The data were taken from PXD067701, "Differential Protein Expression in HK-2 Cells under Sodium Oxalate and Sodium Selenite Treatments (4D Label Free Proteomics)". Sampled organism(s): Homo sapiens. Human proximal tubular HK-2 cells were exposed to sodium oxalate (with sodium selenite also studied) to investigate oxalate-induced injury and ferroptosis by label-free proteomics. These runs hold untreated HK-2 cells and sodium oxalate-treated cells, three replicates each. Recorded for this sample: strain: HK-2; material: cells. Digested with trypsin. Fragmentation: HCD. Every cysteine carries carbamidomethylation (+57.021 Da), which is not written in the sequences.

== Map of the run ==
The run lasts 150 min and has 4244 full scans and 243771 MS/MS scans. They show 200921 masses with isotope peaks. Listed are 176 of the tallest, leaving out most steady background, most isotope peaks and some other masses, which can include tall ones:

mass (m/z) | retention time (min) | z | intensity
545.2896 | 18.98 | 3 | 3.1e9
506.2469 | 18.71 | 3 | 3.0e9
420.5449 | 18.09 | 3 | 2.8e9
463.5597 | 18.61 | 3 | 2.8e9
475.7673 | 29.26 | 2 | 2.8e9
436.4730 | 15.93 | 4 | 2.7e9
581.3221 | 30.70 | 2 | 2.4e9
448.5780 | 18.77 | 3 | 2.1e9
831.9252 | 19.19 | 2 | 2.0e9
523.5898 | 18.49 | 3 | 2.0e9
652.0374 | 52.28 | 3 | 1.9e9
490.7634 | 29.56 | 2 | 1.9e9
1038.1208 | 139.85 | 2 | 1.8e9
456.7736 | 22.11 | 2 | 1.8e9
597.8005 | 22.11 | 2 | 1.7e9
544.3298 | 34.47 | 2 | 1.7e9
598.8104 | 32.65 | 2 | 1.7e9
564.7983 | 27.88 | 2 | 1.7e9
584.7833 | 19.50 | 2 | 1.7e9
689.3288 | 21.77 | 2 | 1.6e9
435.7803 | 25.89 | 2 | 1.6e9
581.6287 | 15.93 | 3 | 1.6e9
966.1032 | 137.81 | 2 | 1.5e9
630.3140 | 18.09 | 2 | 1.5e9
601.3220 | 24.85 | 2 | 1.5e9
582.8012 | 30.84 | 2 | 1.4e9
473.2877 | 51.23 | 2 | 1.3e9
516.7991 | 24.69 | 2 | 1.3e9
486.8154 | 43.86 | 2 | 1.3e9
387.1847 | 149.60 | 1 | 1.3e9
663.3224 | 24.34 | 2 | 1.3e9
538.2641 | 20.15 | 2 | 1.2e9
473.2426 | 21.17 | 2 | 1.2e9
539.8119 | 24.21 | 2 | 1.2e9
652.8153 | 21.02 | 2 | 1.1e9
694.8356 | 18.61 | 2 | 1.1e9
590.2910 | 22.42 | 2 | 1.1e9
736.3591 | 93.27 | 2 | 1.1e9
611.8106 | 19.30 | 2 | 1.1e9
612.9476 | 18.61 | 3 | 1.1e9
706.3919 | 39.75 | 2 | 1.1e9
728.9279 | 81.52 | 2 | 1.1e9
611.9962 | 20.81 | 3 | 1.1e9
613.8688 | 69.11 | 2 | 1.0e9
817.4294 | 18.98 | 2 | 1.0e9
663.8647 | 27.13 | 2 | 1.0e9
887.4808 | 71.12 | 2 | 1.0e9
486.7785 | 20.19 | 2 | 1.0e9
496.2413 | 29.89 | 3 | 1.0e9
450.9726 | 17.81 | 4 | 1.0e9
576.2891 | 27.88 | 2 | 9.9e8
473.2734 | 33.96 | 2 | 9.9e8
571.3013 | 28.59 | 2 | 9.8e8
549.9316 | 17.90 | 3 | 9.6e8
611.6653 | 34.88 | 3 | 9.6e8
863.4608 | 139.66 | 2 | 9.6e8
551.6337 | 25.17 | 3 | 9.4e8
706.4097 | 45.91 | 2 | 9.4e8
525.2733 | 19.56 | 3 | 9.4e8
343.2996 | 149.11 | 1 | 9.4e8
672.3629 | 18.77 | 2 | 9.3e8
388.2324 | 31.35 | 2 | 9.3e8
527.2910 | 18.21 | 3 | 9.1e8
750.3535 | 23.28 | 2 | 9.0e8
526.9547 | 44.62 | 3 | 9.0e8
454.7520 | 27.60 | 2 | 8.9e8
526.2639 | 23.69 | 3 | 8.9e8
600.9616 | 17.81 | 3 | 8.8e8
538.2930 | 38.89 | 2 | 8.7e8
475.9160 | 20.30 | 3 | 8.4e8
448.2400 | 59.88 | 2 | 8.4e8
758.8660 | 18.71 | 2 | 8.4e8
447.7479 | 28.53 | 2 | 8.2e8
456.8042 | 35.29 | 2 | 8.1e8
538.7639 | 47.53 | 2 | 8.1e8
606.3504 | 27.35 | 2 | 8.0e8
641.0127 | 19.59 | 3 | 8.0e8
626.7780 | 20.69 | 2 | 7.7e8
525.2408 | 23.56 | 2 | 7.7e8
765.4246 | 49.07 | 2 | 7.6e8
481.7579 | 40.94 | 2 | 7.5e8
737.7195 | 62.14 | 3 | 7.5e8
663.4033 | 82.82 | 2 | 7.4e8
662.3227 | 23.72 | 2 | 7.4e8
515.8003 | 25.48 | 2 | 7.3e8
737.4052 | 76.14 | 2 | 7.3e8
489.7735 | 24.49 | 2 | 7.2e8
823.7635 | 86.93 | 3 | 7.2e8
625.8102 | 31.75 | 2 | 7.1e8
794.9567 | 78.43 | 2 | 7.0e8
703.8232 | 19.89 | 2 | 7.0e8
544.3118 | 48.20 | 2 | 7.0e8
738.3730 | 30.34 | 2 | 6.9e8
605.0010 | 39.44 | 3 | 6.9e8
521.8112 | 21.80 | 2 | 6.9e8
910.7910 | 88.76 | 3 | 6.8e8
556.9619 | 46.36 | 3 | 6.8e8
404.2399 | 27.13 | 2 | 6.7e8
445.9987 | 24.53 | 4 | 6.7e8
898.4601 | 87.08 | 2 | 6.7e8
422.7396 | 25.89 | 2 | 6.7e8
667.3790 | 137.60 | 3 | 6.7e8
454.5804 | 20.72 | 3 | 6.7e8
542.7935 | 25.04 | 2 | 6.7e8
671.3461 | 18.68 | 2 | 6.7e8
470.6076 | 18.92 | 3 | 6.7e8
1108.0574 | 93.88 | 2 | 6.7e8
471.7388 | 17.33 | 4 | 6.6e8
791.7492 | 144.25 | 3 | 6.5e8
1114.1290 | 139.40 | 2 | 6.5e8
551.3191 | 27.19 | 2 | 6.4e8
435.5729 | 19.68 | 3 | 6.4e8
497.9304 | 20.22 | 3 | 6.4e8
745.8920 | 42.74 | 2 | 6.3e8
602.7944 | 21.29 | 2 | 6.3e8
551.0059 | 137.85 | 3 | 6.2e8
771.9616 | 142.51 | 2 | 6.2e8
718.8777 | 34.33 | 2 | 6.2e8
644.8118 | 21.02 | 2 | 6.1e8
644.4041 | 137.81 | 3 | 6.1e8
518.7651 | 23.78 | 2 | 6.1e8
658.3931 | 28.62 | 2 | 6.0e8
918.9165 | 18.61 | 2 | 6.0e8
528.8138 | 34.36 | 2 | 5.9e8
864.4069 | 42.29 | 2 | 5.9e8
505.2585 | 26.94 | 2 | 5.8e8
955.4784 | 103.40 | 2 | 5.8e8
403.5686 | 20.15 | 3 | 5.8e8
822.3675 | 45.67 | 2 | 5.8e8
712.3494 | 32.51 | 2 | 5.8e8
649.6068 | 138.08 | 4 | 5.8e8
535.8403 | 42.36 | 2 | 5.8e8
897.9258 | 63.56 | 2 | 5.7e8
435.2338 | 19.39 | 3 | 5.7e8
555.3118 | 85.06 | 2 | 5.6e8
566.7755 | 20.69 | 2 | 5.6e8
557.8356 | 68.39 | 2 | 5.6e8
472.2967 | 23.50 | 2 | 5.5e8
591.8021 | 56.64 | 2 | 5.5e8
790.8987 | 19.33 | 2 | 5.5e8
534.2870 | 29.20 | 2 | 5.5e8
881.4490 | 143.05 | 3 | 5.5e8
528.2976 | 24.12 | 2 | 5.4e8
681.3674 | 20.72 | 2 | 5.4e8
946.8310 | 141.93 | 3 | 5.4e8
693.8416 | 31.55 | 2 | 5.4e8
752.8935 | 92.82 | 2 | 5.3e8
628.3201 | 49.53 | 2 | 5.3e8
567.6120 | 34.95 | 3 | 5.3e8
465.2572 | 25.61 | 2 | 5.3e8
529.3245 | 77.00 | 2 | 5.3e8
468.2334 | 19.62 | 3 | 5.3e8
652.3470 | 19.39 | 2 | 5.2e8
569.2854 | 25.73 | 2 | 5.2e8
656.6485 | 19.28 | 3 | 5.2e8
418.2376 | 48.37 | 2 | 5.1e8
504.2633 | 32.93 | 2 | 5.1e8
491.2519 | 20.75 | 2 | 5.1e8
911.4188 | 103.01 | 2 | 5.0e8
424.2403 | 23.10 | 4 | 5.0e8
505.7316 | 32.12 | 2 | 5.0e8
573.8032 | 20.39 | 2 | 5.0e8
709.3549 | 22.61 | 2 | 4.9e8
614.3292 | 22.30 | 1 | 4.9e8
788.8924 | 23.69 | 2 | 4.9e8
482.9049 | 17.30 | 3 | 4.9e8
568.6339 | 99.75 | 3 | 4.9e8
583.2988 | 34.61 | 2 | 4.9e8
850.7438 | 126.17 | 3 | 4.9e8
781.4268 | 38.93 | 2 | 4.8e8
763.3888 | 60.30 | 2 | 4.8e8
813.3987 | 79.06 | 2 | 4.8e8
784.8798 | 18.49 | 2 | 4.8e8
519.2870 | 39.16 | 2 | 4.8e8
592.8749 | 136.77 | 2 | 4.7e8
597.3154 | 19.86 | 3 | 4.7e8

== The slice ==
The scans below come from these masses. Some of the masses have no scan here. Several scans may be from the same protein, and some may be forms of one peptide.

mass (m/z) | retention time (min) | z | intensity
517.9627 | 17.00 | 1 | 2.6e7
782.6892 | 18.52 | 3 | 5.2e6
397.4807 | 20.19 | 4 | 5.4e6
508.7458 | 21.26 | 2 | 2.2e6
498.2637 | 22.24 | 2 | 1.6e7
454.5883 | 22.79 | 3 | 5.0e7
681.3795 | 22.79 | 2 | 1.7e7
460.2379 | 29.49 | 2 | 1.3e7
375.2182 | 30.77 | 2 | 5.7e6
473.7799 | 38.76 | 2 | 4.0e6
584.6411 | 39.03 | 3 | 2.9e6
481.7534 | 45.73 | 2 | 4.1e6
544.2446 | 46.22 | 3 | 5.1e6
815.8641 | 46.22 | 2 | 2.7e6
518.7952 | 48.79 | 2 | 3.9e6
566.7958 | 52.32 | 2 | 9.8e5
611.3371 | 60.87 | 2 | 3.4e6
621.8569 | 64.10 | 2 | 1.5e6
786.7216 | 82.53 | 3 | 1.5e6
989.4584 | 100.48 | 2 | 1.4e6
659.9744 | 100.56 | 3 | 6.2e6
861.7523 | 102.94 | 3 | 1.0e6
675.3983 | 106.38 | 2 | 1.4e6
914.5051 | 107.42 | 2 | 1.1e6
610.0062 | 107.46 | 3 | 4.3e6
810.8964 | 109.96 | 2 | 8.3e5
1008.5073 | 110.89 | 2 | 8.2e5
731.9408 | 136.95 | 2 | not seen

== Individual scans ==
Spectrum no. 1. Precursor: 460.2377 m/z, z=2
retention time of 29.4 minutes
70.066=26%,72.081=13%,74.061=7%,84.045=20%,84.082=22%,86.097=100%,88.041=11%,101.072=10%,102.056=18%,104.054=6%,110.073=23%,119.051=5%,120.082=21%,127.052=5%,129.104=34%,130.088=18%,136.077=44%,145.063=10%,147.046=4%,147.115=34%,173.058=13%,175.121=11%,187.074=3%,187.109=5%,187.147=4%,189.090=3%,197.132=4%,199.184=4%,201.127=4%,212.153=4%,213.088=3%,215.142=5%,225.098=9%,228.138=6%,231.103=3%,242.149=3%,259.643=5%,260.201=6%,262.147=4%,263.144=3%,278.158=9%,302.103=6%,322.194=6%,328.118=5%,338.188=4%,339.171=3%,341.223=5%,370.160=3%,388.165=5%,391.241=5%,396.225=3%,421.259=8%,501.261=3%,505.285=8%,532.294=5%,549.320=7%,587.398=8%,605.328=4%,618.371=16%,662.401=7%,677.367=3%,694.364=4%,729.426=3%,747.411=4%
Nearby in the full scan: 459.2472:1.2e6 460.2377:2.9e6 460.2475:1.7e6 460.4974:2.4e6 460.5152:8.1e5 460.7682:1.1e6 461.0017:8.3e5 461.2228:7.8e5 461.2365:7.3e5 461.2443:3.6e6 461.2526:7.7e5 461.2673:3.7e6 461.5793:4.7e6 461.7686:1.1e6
Candidate peptides:
- DGELNLMK - 0.99
Source protein: FACT complex subunit SPT16 (SUPT16H, Q9Y5B9)
Annotation: imm(E-H2O) = 84.045; imm(K-NH3) = 84.082; imm(L/I) = 86.097; a_1 = 88.041; imm(E) = 102.056; imm(M) = 104.054; y_1-H2O = 129.104; y_1-NH3 = 130.088; a_2 = 145.063; y_1 = 147.115; b_2 = 173.058; y_2 = 278.158; b_3 = 302.103; internal LNL = 341.223; y_3 = 391.241; y_4 = 505.285; y_5 = 618.371; y_6 = 747.411

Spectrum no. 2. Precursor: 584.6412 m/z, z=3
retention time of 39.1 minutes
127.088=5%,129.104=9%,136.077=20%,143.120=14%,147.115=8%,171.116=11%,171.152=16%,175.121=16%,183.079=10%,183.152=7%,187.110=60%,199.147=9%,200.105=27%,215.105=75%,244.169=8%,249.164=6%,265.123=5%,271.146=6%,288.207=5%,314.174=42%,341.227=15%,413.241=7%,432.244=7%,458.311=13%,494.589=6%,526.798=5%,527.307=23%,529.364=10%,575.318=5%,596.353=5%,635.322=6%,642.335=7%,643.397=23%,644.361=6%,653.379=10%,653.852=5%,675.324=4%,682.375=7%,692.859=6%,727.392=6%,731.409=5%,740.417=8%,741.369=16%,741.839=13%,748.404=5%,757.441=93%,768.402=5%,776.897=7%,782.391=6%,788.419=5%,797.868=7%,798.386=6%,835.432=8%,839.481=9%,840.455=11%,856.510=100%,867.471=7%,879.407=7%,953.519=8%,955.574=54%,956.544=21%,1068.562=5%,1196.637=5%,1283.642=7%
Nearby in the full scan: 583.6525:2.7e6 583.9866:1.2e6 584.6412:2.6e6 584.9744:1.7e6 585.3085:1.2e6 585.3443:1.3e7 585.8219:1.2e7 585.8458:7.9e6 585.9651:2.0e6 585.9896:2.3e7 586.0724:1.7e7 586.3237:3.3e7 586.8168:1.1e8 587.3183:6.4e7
Candidate peptides:
- AQAPTSGADLSAHLWAR - 0.90
Source protein: Isoform 2 of 5'-nucleotidase domain-containing protein 2 (NT5DC2, Q9H857-2)
Annotation: y_1 = 175.121; b_2-NH3 = 183.079; b_2 = 200.105; b_3 = 271.146; y_3 = 432.244; y_14^3 = 494.589; y_12^2 = 642.335; y_5 = 682.375; y_13^2 = 692.859; y_14^2 = 741.369; y_15-NH3^2 = 768.402; y_15^2 = 776.897; y_7 = 840.455; y_8 = 953.519; y_9 = 1068.562; y_11 = 1196.637; y_12 = 1283.642

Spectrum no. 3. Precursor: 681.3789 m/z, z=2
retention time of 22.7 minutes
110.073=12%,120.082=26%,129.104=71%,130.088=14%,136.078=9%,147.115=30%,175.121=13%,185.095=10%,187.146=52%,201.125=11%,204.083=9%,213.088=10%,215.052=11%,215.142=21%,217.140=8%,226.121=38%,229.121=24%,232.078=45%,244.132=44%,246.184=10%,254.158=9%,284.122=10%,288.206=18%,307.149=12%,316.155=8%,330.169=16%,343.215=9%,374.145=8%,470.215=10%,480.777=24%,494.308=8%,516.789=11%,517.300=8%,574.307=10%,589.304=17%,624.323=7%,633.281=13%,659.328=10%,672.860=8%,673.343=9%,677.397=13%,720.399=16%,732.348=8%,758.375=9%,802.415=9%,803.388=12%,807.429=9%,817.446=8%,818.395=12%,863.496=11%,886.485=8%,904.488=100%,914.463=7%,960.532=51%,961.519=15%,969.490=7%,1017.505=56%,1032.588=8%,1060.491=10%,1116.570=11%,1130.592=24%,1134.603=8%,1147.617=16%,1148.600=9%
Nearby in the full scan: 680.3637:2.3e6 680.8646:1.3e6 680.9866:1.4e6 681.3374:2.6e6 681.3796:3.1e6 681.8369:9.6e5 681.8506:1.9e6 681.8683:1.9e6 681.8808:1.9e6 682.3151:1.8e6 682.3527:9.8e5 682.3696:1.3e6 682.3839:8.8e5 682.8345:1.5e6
Candidate peptides:
- TLDKPSPETFVK - 0.99
Source protein: Very-long-chain 3-oxoacyl-CoA reductase (HSD17B12, Q53GQ0)
Annotation: imm(F) = 120.082; y_1-H2O = 129.104; y_1-NH3 = 130.088; y_1 = 147.115; a_2 = 187.146; b_2 = 215.142; y_2 = 246.184; b_3 = 330.169; y_4 = 494.308; y_9^2 = 516.789; y_10^2 = 574.307; p-NH3^2 = 672.860; y_6 = 720.399; y_7 = 807.429; y_8-H2O = 886.485; y_8 = 904.488; b_9 = 969.490; y_9 = 1032.588; b_10 = 1116.570; y_10-NH3 = 1130.592; y_10 = 1147.617

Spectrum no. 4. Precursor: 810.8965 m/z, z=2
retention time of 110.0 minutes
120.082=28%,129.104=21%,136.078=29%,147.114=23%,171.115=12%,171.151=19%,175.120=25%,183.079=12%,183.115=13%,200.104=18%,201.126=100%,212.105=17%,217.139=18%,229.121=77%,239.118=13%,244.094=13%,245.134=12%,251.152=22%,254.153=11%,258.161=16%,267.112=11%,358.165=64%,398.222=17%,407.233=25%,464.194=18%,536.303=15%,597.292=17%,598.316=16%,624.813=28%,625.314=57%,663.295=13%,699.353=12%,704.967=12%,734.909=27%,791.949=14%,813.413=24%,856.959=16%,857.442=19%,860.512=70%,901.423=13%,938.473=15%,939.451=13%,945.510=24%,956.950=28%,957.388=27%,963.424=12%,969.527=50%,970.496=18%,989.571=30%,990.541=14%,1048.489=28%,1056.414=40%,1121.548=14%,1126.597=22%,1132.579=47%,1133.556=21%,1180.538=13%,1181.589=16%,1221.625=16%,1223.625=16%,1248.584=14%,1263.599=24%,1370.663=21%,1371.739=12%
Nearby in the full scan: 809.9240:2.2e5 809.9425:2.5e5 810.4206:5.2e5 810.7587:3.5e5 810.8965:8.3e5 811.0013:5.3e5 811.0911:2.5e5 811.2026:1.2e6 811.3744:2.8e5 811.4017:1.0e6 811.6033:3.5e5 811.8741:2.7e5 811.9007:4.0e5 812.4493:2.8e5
Candidate peptides:
- DLEMYGVNYFEIK - 0.99
Source protein: Radixin (RDX, P35241)
Annotation: imm(F) = 120.082; y_1-H2O = 129.104; imm(Y) = 136.078; y_1 = 147.114; a_2 = 201.126; b_2 = 229.121; b_3 = 358.165; y_4 = 536.303; y_6 = 813.413; y_8 = 969.527; y_9 = 1132.579; y_10 = 1263.599

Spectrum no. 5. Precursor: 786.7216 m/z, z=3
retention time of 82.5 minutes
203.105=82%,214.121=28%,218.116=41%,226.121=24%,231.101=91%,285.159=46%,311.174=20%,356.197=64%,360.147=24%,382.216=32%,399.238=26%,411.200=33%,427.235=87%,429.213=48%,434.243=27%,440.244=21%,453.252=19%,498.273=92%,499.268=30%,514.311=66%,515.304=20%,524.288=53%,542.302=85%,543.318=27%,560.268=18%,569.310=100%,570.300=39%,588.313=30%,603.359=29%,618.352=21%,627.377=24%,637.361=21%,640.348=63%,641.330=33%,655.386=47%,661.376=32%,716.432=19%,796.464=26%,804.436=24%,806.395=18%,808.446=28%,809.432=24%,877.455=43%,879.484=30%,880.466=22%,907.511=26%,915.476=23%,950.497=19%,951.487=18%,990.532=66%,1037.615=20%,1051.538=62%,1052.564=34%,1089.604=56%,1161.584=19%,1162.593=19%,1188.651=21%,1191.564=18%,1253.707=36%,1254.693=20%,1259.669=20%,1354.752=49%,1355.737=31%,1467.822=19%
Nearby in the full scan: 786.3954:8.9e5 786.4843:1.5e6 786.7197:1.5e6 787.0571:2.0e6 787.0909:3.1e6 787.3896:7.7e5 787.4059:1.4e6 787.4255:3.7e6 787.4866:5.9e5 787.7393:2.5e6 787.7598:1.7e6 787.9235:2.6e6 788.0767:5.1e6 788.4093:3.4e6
Candidate peptides:
- NSTEDIMSLSTQGDYINLQTK - 0.60
Source protein: Ras-related protein Rab-7L1 (RAB29, O14966), if the peptide is right
Annotation: y_7^2 = 440.244; y_6 = 716.432; y_7 = 879.484; y_9 = 1051.538; y_10-H2O = 1161.584; y_10-NH3 = 1162.593

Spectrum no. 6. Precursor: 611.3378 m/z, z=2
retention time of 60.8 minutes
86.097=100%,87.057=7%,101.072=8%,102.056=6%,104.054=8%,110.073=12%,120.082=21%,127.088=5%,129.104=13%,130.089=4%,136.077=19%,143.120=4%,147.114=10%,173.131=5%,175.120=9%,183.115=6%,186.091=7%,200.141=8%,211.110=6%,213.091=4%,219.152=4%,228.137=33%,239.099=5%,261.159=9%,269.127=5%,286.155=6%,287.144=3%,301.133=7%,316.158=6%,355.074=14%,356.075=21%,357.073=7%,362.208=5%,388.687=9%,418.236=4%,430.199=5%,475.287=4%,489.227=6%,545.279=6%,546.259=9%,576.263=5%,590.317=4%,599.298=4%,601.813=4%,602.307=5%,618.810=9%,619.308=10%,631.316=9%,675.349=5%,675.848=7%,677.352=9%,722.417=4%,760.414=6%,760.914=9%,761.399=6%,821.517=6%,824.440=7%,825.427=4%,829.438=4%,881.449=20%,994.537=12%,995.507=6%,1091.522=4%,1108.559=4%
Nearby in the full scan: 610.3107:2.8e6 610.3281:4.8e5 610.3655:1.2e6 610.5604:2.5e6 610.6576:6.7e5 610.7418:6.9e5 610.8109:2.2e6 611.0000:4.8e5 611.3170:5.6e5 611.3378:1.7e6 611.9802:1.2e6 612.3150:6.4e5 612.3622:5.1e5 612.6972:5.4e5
Candidate peptides:
- INLGFSDLTNK - 0.99
Source protein: FACT complex subunit SPT16 (SUPT16H, Q9Y5B9)
Annotation: imm(L/I) = 86.097; imm(N) = 87.057; imm(F) = 120.082; y_1-H2O = 129.104; y_1-NH3 = 130.089; y_1 = 147.114; a_2 = 200.141; b_2-NH3 = 211.110; b_2 = 228.137; y_2 = 261.159; y_3 = 362.208; y_4 = 475.287; y_5 = 590.317; y_6 = 677.352; y_8 = 881.449; y_9 = 994.537; y_10 = 1108.559

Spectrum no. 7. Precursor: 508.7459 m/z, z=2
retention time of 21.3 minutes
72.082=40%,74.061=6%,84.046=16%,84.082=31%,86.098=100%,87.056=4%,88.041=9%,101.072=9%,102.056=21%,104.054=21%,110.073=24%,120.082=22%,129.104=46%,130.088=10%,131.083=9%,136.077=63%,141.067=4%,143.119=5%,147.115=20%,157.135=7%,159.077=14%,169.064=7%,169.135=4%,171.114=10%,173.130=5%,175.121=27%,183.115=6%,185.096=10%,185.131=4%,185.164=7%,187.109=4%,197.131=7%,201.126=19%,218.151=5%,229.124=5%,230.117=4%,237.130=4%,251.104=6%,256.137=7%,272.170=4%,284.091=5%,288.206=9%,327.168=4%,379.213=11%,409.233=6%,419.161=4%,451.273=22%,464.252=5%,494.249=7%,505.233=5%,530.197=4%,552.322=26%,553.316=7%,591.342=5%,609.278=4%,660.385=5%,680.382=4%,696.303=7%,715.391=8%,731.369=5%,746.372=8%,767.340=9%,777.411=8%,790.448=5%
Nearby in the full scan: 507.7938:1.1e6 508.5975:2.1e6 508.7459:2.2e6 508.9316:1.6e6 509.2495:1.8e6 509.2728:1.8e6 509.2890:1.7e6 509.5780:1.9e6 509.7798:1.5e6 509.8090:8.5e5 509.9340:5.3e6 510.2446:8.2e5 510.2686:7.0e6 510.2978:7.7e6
Candidate peptides:
- EGDYTYLR - 0.99
Source protein: FACT complex subunit SPT16 (SUPT16H, Q9Y5B9)
Annotation: imm(T) = 74.061; imm(E-H2O) = 84.046; imm(L/I) = 86.098; imm(D) = 88.041; a_1 = 102.056; imm(Y) = 136.077; a_2 = 159.077; b_2-H2O = 169.064; y_1 = 175.121; b_3-H2O = 284.091; y_2 = 288.206; y_3 = 451.273; y_4 = 552.322; y_5 = 715.391

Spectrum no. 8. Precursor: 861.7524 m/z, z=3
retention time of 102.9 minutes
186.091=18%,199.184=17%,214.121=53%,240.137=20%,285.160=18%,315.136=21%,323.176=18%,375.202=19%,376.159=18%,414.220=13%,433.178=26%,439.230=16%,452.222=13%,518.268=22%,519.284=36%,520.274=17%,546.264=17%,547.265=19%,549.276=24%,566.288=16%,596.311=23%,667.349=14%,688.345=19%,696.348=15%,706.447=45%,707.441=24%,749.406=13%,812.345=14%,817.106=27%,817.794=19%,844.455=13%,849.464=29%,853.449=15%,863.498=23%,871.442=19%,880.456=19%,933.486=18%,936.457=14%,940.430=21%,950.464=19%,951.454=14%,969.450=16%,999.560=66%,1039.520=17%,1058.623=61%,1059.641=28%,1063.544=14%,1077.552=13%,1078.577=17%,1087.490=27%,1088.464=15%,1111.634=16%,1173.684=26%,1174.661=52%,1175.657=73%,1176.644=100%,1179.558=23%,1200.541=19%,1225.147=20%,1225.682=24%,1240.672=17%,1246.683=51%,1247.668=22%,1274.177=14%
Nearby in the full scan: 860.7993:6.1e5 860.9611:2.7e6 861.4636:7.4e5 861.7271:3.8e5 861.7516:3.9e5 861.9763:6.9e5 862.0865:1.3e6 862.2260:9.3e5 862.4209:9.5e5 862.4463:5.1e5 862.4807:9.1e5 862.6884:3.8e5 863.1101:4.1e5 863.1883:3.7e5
Candidate peptides:
- ALPLCLHQIAESYFQEEDYEK - 0.60
Source protein: Consortin (CNST, Q6PJW8), if the peptide is right
Annotation: b_12^2 = 667.349; y_6 = 812.345; b_8 = 933.486; b_11 = 1246.683

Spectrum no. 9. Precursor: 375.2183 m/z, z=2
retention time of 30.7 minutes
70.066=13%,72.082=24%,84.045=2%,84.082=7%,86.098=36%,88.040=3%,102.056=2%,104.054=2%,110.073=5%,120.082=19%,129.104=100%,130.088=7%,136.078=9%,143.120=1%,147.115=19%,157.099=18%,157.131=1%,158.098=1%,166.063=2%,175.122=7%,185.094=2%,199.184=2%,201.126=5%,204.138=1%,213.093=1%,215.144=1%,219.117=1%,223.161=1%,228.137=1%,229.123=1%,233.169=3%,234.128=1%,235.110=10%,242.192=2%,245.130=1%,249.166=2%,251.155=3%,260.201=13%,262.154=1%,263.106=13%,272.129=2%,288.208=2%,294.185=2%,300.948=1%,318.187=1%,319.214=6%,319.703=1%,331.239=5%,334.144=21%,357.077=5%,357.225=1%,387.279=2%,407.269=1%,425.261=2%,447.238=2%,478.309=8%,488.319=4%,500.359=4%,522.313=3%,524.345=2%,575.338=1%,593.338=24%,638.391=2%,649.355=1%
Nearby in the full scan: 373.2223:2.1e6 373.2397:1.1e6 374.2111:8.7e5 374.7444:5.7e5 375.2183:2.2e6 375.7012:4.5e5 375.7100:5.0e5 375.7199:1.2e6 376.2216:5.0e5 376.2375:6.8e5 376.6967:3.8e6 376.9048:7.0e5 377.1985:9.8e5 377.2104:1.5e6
Candidate peptides:
- GVDFALK - 0.98
Source protein: Ras-related protein Rab-7L1 (RAB29, O14966) (or a close relative)
Annotation: imm(V) = 72.082; imm(K-NH3) = 84.082; imm(L/I) = 86.098; imm(D) = 88.040; imm(F) = 120.082; a_2 = 129.104; y_1-NH3 = 130.088; y_1 = 147.115; b_2 = 157.099; internal FA = 219.117; internal DF-CO = 235.110; y_2 = 260.201; internal DF = 263.106; b_3 = 272.129; y_3 = 331.239; internal DFA = 334.144; y_4 = 478.309; y_5 = 593.338

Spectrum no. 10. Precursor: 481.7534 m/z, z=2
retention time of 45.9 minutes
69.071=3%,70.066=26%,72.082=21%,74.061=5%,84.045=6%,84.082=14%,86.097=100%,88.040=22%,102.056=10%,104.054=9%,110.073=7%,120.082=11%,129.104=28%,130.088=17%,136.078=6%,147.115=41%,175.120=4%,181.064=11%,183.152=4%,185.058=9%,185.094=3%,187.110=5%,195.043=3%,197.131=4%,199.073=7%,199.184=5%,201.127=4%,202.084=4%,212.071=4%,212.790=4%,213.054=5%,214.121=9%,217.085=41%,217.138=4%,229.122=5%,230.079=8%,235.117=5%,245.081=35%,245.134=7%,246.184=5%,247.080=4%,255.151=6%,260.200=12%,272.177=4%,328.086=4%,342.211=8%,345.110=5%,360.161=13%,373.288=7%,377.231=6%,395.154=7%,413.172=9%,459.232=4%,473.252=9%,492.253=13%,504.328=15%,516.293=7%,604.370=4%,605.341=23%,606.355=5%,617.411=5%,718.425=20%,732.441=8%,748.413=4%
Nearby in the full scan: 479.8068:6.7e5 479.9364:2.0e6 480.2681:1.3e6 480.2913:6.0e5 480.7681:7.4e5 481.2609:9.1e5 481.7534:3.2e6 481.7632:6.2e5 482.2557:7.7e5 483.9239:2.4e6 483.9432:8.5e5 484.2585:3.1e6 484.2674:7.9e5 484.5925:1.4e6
Candidate peptides:
- DEIIDMVK - 0.99
Source protein: U6 snRNA-associated Sm-like protein LSm4 (LSM4, Q9Y4Z0)
Annotation: imm(V) = 72.082; imm(E-H2O) = 84.045; imm(K-NH3) = 84.082; imm(L/I) = 86.097; a_1 = 88.040; imm(E) = 102.056; imm(M) = 104.054; y_1-H2O = 129.104; y_1-NH3 = 130.088; y_1 = 147.115; internal ID-CO = 201.127; a_2 = 217.085; internal ID = 229.122; b_2 = 245.081; y_2 = 246.184; internal DM = 247.080; internal IDM = 360.161; internal IDMV = 459.232; internal IIDM = 473.252; y_4 = 492.253; y_5 = 605.341; y_6 = 718.425

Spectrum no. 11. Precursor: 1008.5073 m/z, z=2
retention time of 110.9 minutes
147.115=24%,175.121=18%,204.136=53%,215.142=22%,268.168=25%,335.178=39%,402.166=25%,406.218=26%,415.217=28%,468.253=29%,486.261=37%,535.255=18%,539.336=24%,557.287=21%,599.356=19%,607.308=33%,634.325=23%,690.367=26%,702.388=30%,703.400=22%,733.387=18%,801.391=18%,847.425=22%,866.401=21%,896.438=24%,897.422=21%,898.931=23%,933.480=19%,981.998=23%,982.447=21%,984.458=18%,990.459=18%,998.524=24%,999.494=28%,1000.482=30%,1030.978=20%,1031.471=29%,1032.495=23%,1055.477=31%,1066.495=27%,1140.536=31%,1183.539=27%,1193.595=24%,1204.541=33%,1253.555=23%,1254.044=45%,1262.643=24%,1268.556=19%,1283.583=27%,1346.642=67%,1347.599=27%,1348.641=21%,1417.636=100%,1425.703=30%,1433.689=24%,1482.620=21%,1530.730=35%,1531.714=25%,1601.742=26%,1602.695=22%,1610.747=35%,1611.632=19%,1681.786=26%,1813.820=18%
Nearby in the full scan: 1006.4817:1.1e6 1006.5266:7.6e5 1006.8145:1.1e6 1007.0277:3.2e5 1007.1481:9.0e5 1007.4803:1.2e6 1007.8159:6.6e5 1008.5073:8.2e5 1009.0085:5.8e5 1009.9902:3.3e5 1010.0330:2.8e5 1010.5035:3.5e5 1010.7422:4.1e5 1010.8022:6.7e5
Candidate peptides:
- TDVQFYTEVGEITTDLGK - 0.35
Source protein: FACT complex subunit SPT16 (SUPT16H, Q9Y5B9), if the peptide is right
Annotation: y_1 = 147.115; y_2 = 204.136; y_4-NH3 = 415.217; y_9 = 933.480; p-H2O^2 = 999.494; b_10 = 1140.536; y_12 = 1262.643; y_13 = 1425.703; b_15-H2O = 1681.786

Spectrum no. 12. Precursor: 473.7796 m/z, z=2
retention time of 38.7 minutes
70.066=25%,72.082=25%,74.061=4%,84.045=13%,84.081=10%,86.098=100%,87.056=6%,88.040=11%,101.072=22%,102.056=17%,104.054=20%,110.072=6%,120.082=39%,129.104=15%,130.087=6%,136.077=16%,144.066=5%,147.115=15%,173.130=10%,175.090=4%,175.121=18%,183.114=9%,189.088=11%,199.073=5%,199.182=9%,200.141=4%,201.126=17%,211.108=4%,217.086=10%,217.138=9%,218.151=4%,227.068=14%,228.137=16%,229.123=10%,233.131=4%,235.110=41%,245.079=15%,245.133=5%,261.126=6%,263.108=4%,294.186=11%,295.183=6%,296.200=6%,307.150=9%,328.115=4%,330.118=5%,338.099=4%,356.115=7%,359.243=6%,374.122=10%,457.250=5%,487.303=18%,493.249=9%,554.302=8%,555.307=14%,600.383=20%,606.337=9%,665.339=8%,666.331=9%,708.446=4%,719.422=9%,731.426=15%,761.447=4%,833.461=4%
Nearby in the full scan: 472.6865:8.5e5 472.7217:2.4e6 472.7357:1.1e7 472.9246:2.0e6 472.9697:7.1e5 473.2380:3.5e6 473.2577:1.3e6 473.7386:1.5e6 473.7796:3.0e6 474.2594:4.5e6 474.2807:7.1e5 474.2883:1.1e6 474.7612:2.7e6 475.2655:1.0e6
Candidate peptides:
- INILSVCK - 0.95
Source protein: Very-long-chain 3-oxoacyl-CoA reductase (HSD17B12, Q53GQ0)
Annotation: imm(V) = 72.082; imm(K-NH3) = 84.081; imm(L/I) = 86.098; imm(N) = 87.056; y_1-H2O = 129.104; y_1-NH3 = 130.087; y_1 = 147.115; a_2 = 200.141; b_2-NH3 = 211.108; b_2 = 228.137; y_2 = 307.150; y_4 = 493.249; y_5 = 606.337; y_6 = 719.422; y_7 = 833.461

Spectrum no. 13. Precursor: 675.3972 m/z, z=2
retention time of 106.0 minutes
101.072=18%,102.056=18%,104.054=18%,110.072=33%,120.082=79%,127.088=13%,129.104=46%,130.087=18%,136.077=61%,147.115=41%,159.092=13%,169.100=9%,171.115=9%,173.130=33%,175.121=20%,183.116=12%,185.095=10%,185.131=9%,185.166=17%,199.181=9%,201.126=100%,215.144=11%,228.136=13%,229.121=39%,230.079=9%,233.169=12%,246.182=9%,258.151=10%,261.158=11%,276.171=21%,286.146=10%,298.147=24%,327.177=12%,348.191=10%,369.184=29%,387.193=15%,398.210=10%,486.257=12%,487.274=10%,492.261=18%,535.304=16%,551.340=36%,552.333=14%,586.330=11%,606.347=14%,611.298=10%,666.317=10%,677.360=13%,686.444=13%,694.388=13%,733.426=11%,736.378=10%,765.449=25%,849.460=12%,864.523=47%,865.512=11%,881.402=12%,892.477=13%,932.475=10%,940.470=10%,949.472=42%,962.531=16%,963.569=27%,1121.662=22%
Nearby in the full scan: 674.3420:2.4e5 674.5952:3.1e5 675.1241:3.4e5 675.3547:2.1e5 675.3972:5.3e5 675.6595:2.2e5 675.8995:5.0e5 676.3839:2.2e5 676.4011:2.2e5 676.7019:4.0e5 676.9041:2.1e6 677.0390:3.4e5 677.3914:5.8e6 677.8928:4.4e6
Candidate peptides:
- DISAVVAYTIAVK - 0.99
Source protein: FACT complex subunit SPT16 (SUPT16H, Q9Y5B9)
Annotation: y_1-H2O = 129.104; y_1-NH3 = 130.087; imm(Y) = 136.077; y_1 = 147.115; a_2 = 201.126; b_2 = 229.121; y_2 = 246.182; b_3-H2O = 298.147; b_4-H2O = 369.184; b_4 = 387.193; b_5 = 486.257; y_11-H2O^2 = 552.333; y_7 = 765.449; y_8 = 864.523; y_9 = 963.569; y_11 = 1121.662

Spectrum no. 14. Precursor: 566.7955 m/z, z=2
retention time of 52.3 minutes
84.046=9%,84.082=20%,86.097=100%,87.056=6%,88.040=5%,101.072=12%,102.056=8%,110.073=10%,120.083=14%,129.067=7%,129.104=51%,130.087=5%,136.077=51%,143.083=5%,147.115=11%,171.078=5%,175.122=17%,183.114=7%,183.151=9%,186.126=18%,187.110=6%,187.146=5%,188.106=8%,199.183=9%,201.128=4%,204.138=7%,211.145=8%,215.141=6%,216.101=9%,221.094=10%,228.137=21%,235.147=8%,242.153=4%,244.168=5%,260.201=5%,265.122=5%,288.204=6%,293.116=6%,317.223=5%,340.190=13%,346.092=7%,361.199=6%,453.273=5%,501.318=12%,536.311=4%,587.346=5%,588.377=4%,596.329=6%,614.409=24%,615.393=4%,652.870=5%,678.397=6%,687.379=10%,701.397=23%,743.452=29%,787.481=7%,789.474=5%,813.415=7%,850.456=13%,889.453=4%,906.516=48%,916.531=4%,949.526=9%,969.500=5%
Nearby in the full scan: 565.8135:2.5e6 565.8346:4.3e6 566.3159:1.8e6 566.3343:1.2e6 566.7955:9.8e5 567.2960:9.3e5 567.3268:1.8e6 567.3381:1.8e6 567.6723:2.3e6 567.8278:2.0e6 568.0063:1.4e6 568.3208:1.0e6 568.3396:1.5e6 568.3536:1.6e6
Against scan 4, this peptide measures about 488.20 Da lighter. Recurring here: that scan's y_1, y_4 and y_6.
Candidate peptides:
- YGVNYFEIK - 0.85
Source protein: Radixin (RDX, P35241)
Annotation: imm(E-H2O) = 84.046; imm(K-NH3) = 84.082; imm(L/I) = 86.097; imm(N) = 87.056; imm(E) = 102.056; imm(F) = 120.083; y_1-H2O = 129.104; y_1-NH3 = 130.087; imm(Y) = 136.077; y_1 = 147.115; b_2 = 221.094; y_2 = 260.201; y_4 = 536.311; y_6 = 813.415; y_8 = 969.500

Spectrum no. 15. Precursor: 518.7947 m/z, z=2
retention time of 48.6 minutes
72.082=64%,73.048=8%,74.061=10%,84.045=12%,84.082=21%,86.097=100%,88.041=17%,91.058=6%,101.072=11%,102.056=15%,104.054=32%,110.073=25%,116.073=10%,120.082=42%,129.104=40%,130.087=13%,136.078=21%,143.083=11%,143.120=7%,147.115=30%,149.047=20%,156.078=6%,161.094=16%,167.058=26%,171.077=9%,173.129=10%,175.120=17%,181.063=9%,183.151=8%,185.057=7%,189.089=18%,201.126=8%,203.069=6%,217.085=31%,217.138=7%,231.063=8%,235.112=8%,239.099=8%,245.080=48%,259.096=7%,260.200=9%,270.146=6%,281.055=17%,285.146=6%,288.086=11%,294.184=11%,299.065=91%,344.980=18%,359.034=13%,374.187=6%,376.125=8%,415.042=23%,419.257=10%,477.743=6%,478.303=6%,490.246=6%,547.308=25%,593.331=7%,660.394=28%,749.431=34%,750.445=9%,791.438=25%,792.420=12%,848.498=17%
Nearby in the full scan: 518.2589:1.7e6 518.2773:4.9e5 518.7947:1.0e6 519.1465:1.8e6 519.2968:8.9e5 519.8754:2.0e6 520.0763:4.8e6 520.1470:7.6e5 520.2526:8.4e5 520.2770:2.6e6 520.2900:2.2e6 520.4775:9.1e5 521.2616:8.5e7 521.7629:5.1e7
Compared with scan 9, the neutral mass is about 287.15 Da heavier. Shared peaks include that scan's y_1, y_2, y_4 and y_5.
Candidate peptides:
- STVGVDFALK - 0.99
Source protein: Ras-related protein Rab-7L1 (RAB29, O14966)
Annotation: imm(V) = 72.082; imm(T) = 74.061; imm(K-NH3) = 84.082; imm(L/I) = 86.097; imm(D) = 88.041; imm(F) = 120.082; y_1-H2O = 129.104; y_1-NH3 = 130.087; y_1 = 147.115; a_2 = 161.094; b_2-H2O = 171.077; b_2 = 189.089; y_2 = 260.200; b_3-H2O = 270.146; y_4 = 478.303; y_5 = 593.331; y_7 = 749.431; y_8 = 848.498

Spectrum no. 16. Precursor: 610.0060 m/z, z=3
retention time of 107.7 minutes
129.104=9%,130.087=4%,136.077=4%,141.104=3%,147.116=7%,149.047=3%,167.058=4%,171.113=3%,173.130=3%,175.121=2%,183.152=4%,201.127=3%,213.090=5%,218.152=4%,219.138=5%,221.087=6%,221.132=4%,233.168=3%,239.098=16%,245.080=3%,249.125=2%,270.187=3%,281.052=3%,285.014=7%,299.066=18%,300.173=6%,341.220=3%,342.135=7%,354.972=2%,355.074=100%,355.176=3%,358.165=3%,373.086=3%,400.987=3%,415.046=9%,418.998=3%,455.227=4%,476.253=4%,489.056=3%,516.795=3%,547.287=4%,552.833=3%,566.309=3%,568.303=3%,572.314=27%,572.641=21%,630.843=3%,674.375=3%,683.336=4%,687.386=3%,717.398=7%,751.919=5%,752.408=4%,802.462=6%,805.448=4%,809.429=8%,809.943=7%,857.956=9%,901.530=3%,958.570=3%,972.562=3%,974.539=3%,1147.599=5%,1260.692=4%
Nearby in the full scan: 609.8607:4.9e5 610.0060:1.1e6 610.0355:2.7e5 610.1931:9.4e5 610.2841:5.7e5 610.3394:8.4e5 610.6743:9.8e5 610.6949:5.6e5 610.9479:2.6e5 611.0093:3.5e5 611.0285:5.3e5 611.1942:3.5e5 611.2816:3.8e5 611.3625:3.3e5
Candidate peptides:
- IPDEIIDMVKEEVVAK - 0.99
Source protein: U6 snRNA-associated Sm-like protein LSm4 (LSM4, Q9Y4Z0)
Annotation: y_1-H2O = 129.104; y_1-NH3 = 130.087; y_1 = 147.116; a_2 = 183.152; y_2-NH3 = 201.127; y_2 = 218.152; y_9^2 = 516.795; b_5 = 568.303; y_11^2 = 630.843; y_6 = 674.375; y_12^2 = 687.386; y_13^2 = 751.919; y_7 = 802.462; y_14^2 = 809.429; y_15^2 = 857.956; y_8 = 901.530; y_10 = 1147.599; y_11 = 1260.692

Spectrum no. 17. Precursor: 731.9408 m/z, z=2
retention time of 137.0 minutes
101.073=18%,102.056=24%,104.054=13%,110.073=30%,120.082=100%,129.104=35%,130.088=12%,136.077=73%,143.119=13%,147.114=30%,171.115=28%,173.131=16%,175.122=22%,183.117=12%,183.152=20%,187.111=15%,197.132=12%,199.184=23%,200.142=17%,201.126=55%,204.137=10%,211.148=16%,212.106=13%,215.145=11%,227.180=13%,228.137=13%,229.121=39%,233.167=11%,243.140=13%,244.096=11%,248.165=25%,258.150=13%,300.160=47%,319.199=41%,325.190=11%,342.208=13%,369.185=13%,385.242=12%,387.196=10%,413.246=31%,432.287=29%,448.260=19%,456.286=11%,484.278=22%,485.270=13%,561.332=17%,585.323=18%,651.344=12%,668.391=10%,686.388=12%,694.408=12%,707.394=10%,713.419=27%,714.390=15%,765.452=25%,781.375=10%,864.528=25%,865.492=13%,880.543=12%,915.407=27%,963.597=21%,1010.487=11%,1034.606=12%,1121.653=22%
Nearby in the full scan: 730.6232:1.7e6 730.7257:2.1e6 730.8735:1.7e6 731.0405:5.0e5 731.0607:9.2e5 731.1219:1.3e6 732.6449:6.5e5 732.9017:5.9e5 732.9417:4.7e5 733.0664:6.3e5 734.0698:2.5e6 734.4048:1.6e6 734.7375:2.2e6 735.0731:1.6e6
Against scan 13, the neutral mass is about 113.09 Da heavier. The peaks in common include that scan's y_1, y_7, y_8 and y_11. Shifted by that mass: scan 13's b_2 to 342.208 (b_3 here).
Candidate peptides:
- IDISAVVAYTIAVK - 0.99
Source protein: FACT complex subunit SPT16 (SUPT16H, Q9Y5B9)
Annotation: y_1-H2O = 129.104; y_1-NH3 = 130.088; imm(Y) = 136.077; y_1 = 147.114; a_2 = 201.126; b_2 = 229.121; b_3 = 342.208; y_11^2 = 561.332; y_6 = 694.408; y_7 = 765.452; y_8 = 864.528; y_9 = 963.597; y_10 = 1034.606; y_11 = 1121.653

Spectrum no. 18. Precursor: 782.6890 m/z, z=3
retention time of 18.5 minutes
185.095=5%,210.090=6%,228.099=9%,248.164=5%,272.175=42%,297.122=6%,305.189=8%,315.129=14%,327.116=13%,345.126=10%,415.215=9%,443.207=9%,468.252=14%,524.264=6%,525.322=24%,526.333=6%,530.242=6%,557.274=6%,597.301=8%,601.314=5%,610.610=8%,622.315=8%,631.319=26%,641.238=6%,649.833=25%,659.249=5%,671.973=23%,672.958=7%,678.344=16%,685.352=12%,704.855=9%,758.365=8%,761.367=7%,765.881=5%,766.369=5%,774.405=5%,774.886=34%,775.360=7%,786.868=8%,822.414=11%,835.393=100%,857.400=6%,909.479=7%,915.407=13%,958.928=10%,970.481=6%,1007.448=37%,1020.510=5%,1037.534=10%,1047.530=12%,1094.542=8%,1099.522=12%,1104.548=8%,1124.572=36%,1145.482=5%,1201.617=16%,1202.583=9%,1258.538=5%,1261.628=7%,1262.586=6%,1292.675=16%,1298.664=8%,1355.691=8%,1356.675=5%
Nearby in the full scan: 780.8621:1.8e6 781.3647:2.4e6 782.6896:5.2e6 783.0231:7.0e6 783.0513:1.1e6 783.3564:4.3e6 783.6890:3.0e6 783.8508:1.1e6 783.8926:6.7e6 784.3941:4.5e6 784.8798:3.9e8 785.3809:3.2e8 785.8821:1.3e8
Candidate peptides:
- ASSSPSCPGCGPPGPGAHCPGVPR - 0.99
Source protein: Isoform 2 of 5'-nucleotidase domain-containing protein 2 (NT5DC2, Q9H857-2)
Annotation: internal SP = 185.095; b_3-H2O = 228.099; y_2 = 272.175; b_4-H2O = 315.129; internal PSC-H2O = 327.116; internal PSC = 345.126; y_10^2 = 524.264; y_5 = 525.322; y_12^2 = 601.314; y_13^2 = 649.833; b_7-H2O = 659.249; y_14^2 = 678.344; y_6 = 685.352; y_15^2 = 758.365; y_16^2 = 786.868; y_7 = 822.414; y_17^2 = 835.393; y_18^2 = 915.407; y_19^2 = 958.928; y_20^2 = 1007.448; y_10 = 1047.530; y_11 = 1104.548; y_12 = 1201.617; y_13 = 1298.664; y_14 = 1355.691

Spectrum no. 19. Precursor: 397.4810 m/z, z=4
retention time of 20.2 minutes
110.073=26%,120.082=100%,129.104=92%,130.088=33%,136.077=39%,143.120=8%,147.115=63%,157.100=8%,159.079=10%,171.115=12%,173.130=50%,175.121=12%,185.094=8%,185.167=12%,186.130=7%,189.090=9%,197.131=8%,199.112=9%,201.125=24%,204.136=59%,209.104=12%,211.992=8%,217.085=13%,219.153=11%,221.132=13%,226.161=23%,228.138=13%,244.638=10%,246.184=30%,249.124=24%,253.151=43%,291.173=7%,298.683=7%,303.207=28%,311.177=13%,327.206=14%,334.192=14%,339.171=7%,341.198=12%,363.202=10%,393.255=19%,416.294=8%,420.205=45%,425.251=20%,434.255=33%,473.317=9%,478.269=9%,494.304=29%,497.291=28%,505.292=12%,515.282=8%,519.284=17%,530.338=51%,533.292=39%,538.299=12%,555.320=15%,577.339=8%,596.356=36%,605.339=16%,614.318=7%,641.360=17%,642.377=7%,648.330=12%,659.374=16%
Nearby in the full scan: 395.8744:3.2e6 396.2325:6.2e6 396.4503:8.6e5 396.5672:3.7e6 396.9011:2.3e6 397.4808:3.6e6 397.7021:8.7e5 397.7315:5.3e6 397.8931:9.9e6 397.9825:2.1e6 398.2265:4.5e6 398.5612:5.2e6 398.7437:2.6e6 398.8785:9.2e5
Compared with scan 3, this peptide measures about 225.15 Da heavier. Recurring here: that scan's y_1, y_2 and y_4. Moved by the same mass: that scan's b_3 to 555.320 (b_5 here).
Candidate peptides:
- KPTLDKPSPETFVK - 0.99
Source protein: Very-long-chain 3-oxoacyl-CoA reductase (HSD17B12, Q53GQ0)
Annotation: imm(F) = 120.082; y_1-H2O = 129.104; y_1-NH3 = 130.088; y_1 = 147.115; y_3^2 = 197.131; y_2 = 246.184; b_3 = 327.206; y_3 = 393.255; b_8-H2O^2 = 425.251; b_8^2 = 434.255; y_4 = 494.304; b_10-H2O^2 = 538.299; b_5 = 555.320; y_5-H2O = 605.339

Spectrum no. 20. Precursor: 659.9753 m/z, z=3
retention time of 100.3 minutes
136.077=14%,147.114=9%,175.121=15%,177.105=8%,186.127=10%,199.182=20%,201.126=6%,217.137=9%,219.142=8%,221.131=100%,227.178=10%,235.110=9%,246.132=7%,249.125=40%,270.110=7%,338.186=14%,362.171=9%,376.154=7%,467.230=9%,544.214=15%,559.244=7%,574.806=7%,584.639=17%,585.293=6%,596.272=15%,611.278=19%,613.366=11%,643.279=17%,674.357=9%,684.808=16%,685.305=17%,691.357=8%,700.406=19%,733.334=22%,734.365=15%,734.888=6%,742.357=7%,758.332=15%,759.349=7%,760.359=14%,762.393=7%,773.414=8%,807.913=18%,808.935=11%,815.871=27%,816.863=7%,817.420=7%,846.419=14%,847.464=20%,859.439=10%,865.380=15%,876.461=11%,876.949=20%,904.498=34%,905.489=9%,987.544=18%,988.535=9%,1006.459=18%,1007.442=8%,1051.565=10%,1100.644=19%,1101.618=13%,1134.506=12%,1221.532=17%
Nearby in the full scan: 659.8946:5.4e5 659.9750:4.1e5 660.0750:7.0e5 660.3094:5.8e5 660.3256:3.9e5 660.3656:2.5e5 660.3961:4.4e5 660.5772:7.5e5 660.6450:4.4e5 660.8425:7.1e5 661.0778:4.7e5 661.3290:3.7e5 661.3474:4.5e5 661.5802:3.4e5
Candidate peptides:
- TFVDFFSQCLHEEYR - 0.99
Source protein: Very-long-chain 3-oxoacyl-CoA reductase (HSD17B12, Q53GQ0)
Annotation: imm(Y) = 136.077; y_1 = 175.121; a_2 = 221.131; b_2 = 249.125; y_2 = 338.186; internal FVD = 362.171; y_3 = 467.230; y_8-NH3^2 = 559.244; y_4 = 596.272; y_9^2 = 611.278; y_10^2 = 684.808; y_10^2 iso1 = 685.305; y_5 = 733.334; y_11^2 = 758.332; y_12^2 = 815.871; y_6 = 846.419; y_13^2 = 865.380; y_7 = 1006.459; y_8 = 1134.506; y_9 = 1221.532

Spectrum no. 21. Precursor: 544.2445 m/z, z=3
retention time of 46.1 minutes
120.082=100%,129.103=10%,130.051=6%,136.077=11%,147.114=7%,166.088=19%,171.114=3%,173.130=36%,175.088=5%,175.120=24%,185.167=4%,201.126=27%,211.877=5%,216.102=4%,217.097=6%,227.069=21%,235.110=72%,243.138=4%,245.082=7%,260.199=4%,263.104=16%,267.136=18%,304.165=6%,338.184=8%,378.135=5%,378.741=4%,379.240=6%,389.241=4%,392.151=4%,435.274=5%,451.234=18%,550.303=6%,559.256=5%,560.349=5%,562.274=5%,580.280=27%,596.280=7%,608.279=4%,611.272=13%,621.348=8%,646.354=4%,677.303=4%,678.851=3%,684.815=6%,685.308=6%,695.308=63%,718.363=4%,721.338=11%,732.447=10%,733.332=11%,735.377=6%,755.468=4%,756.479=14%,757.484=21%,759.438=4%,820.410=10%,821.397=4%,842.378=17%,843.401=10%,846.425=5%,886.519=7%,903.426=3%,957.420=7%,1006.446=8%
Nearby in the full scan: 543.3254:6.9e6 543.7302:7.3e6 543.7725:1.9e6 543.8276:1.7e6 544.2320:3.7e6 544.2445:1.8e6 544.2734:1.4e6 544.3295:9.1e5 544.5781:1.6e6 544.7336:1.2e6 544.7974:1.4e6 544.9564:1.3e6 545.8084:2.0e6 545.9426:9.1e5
Relative to scan 20, this peptide measures about 347.19 Da lighter. Recurring here: that scan's y_1, y_2, y_5, y_7 and y_9^2.
Candidate peptides:
- DFFSQCLHEEYR - 0.95
Source protein: Very-long-chain 3-oxoacyl-CoA reductase (HSD17B12, Q53GQ0)
Annotation: imm(F) = 120.082; imm(Y) = 136.077; y_1 = 175.120; a_2 = 235.110; b_2 = 263.104; y_2 = 338.184; y_9^2 = 611.272; y_5 = 733.332; y_7 = 1006.446

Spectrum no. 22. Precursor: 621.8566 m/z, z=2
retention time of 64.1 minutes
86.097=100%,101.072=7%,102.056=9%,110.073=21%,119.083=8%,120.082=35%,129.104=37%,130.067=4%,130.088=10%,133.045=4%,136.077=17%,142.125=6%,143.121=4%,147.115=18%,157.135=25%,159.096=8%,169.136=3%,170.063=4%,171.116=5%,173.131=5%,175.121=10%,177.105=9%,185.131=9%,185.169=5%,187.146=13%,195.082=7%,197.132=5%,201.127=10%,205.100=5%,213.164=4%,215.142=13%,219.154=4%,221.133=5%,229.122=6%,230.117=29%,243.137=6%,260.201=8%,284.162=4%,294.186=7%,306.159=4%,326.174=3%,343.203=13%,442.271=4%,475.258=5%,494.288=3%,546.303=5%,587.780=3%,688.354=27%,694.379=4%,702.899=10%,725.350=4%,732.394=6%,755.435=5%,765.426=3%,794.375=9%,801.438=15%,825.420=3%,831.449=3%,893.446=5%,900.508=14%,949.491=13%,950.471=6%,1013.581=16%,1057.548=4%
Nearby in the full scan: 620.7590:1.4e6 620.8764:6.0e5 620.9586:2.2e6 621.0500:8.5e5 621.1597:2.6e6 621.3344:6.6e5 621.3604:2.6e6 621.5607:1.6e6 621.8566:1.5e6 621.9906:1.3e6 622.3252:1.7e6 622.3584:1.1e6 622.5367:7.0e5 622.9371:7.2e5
Candidate peptides:
- TQLVLPGMVER - 0.99
Source protein: Very-long-chain 3-oxoacyl-CoA reductase (HSD17B12, Q53GQ0)
Annotation: imm(L/I) = 86.097; imm(Q) = 101.072; imm(E) = 102.056; y_1 = 175.121; b_2 = 230.117; b_3-NH3 = 326.174; b_3 = 343.203; b_4 = 442.271; y_6 = 688.354; y_7 = 801.438; y_8 = 900.508

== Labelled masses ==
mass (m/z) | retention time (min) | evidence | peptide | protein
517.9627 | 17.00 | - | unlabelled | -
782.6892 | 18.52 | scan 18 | ASSSPSCPGCGPPGPGAHCPGVPR | NT5DC2
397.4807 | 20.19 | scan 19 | KPTLDKPSPETFVK | HSD17B12
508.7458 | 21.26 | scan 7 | EGDYTYLR | SUPT16H
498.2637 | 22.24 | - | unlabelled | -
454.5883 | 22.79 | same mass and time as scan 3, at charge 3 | TLDKPSPETFVK | HSD17B12
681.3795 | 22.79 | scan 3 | TLDKPSPETFVK | HSD17B12
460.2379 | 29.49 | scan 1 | DGELNLMK | SUPT16H
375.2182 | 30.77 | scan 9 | GVDFALK | RAB29 (or a close relative)
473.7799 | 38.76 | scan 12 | INILSVCK | HSD17B12
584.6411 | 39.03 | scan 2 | AQAPTSGADLSAHLWAR | NT5DC2
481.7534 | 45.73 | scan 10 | DEIIDMVK | LSM4
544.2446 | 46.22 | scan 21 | DFFSQCLHEEYR | HSD17B12
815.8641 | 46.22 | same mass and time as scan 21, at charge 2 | DFFSQCLHEEYR | HSD17B12
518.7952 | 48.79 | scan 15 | STVGVDFALK | RAB29
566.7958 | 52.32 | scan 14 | YGVNYFEIK | RDX
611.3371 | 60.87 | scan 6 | INLGFSDLTNK | SUPT16H
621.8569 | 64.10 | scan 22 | TQLVLPGMVER | HSD17B12
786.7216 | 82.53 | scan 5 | NSTEDIMSLSTQGDYINLQTK (uncertain) | RAB29, if the peptide is right
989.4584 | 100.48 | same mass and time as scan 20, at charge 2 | TFVDFFSQCLHEEYR | HSD17B12
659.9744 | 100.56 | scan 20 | TFVDFFSQCLHEEYR | HSD17B12
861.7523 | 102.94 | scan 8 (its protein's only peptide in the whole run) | ALPLCLHQIAESYFQEEDYEK (uncertain) | CNST, if the peptide is right (rests on one peptide)
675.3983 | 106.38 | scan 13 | DISAVVAYTIAVK | SUPT16H
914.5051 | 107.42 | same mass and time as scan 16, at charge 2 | IPDEIIDMVKEEVVAK | LSM4
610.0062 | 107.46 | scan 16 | IPDEIIDMVKEEVVAK | LSM4
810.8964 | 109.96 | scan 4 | DLEMYGVNYFEIK | RDX
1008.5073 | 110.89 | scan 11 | TDVQFYTEVGEITTDLGK (only a guess) | SUPT16H, if the peptide is right
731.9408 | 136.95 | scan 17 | IDISAVVAYTIAVK | SUPT16H

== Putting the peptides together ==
- Scans 1, 6, 7, 13 and 17: 5 peptides of FACT complex subunit SPT16 (SUPT16H, Q9Y5B9). These scans cover residues 162-175, 177-184, 379-389 and 562-569 of its 1047 residues. Scan 11 may belong here too.
- Scans 2 and 18: 2 peptides of Isoform 2 of 5'-nucleotidase domain-containing protein 2 (NT5DC2, Q9H857-2). These scans cover residues 25-48 and 52-68 of its 557 residues.
- Scans 3, 12, 19, 20, 21 and 22: 6 peptides of Very-long-chain 3-oxoacyl-CoA reductase (HSD17B12, Q53GQ0). These scans cover residues 160-167, 169-179, 207-221 and 244-257 of its 312 residues.
- Scans 4 and 14: 2 peptides of Radixin (RDX, P35241). These scans cover residues 197-209 of its 583 residues.
- Scans 9 and 15: 2 peptides of Ras-related protein Rab-7L1 (RAB29, O14966). These scans cover residues 38-47 of its 203 residues. 1 of the peptides could also come from a close relative. Scan 5 may belong here too.
- Scans 10 and 16: 2 peptides of U6 snRNA-associated Sm-like protein LSm4 (LSM4, Q9Y4Z0). These scans cover residues 71-86 of its 139 residues.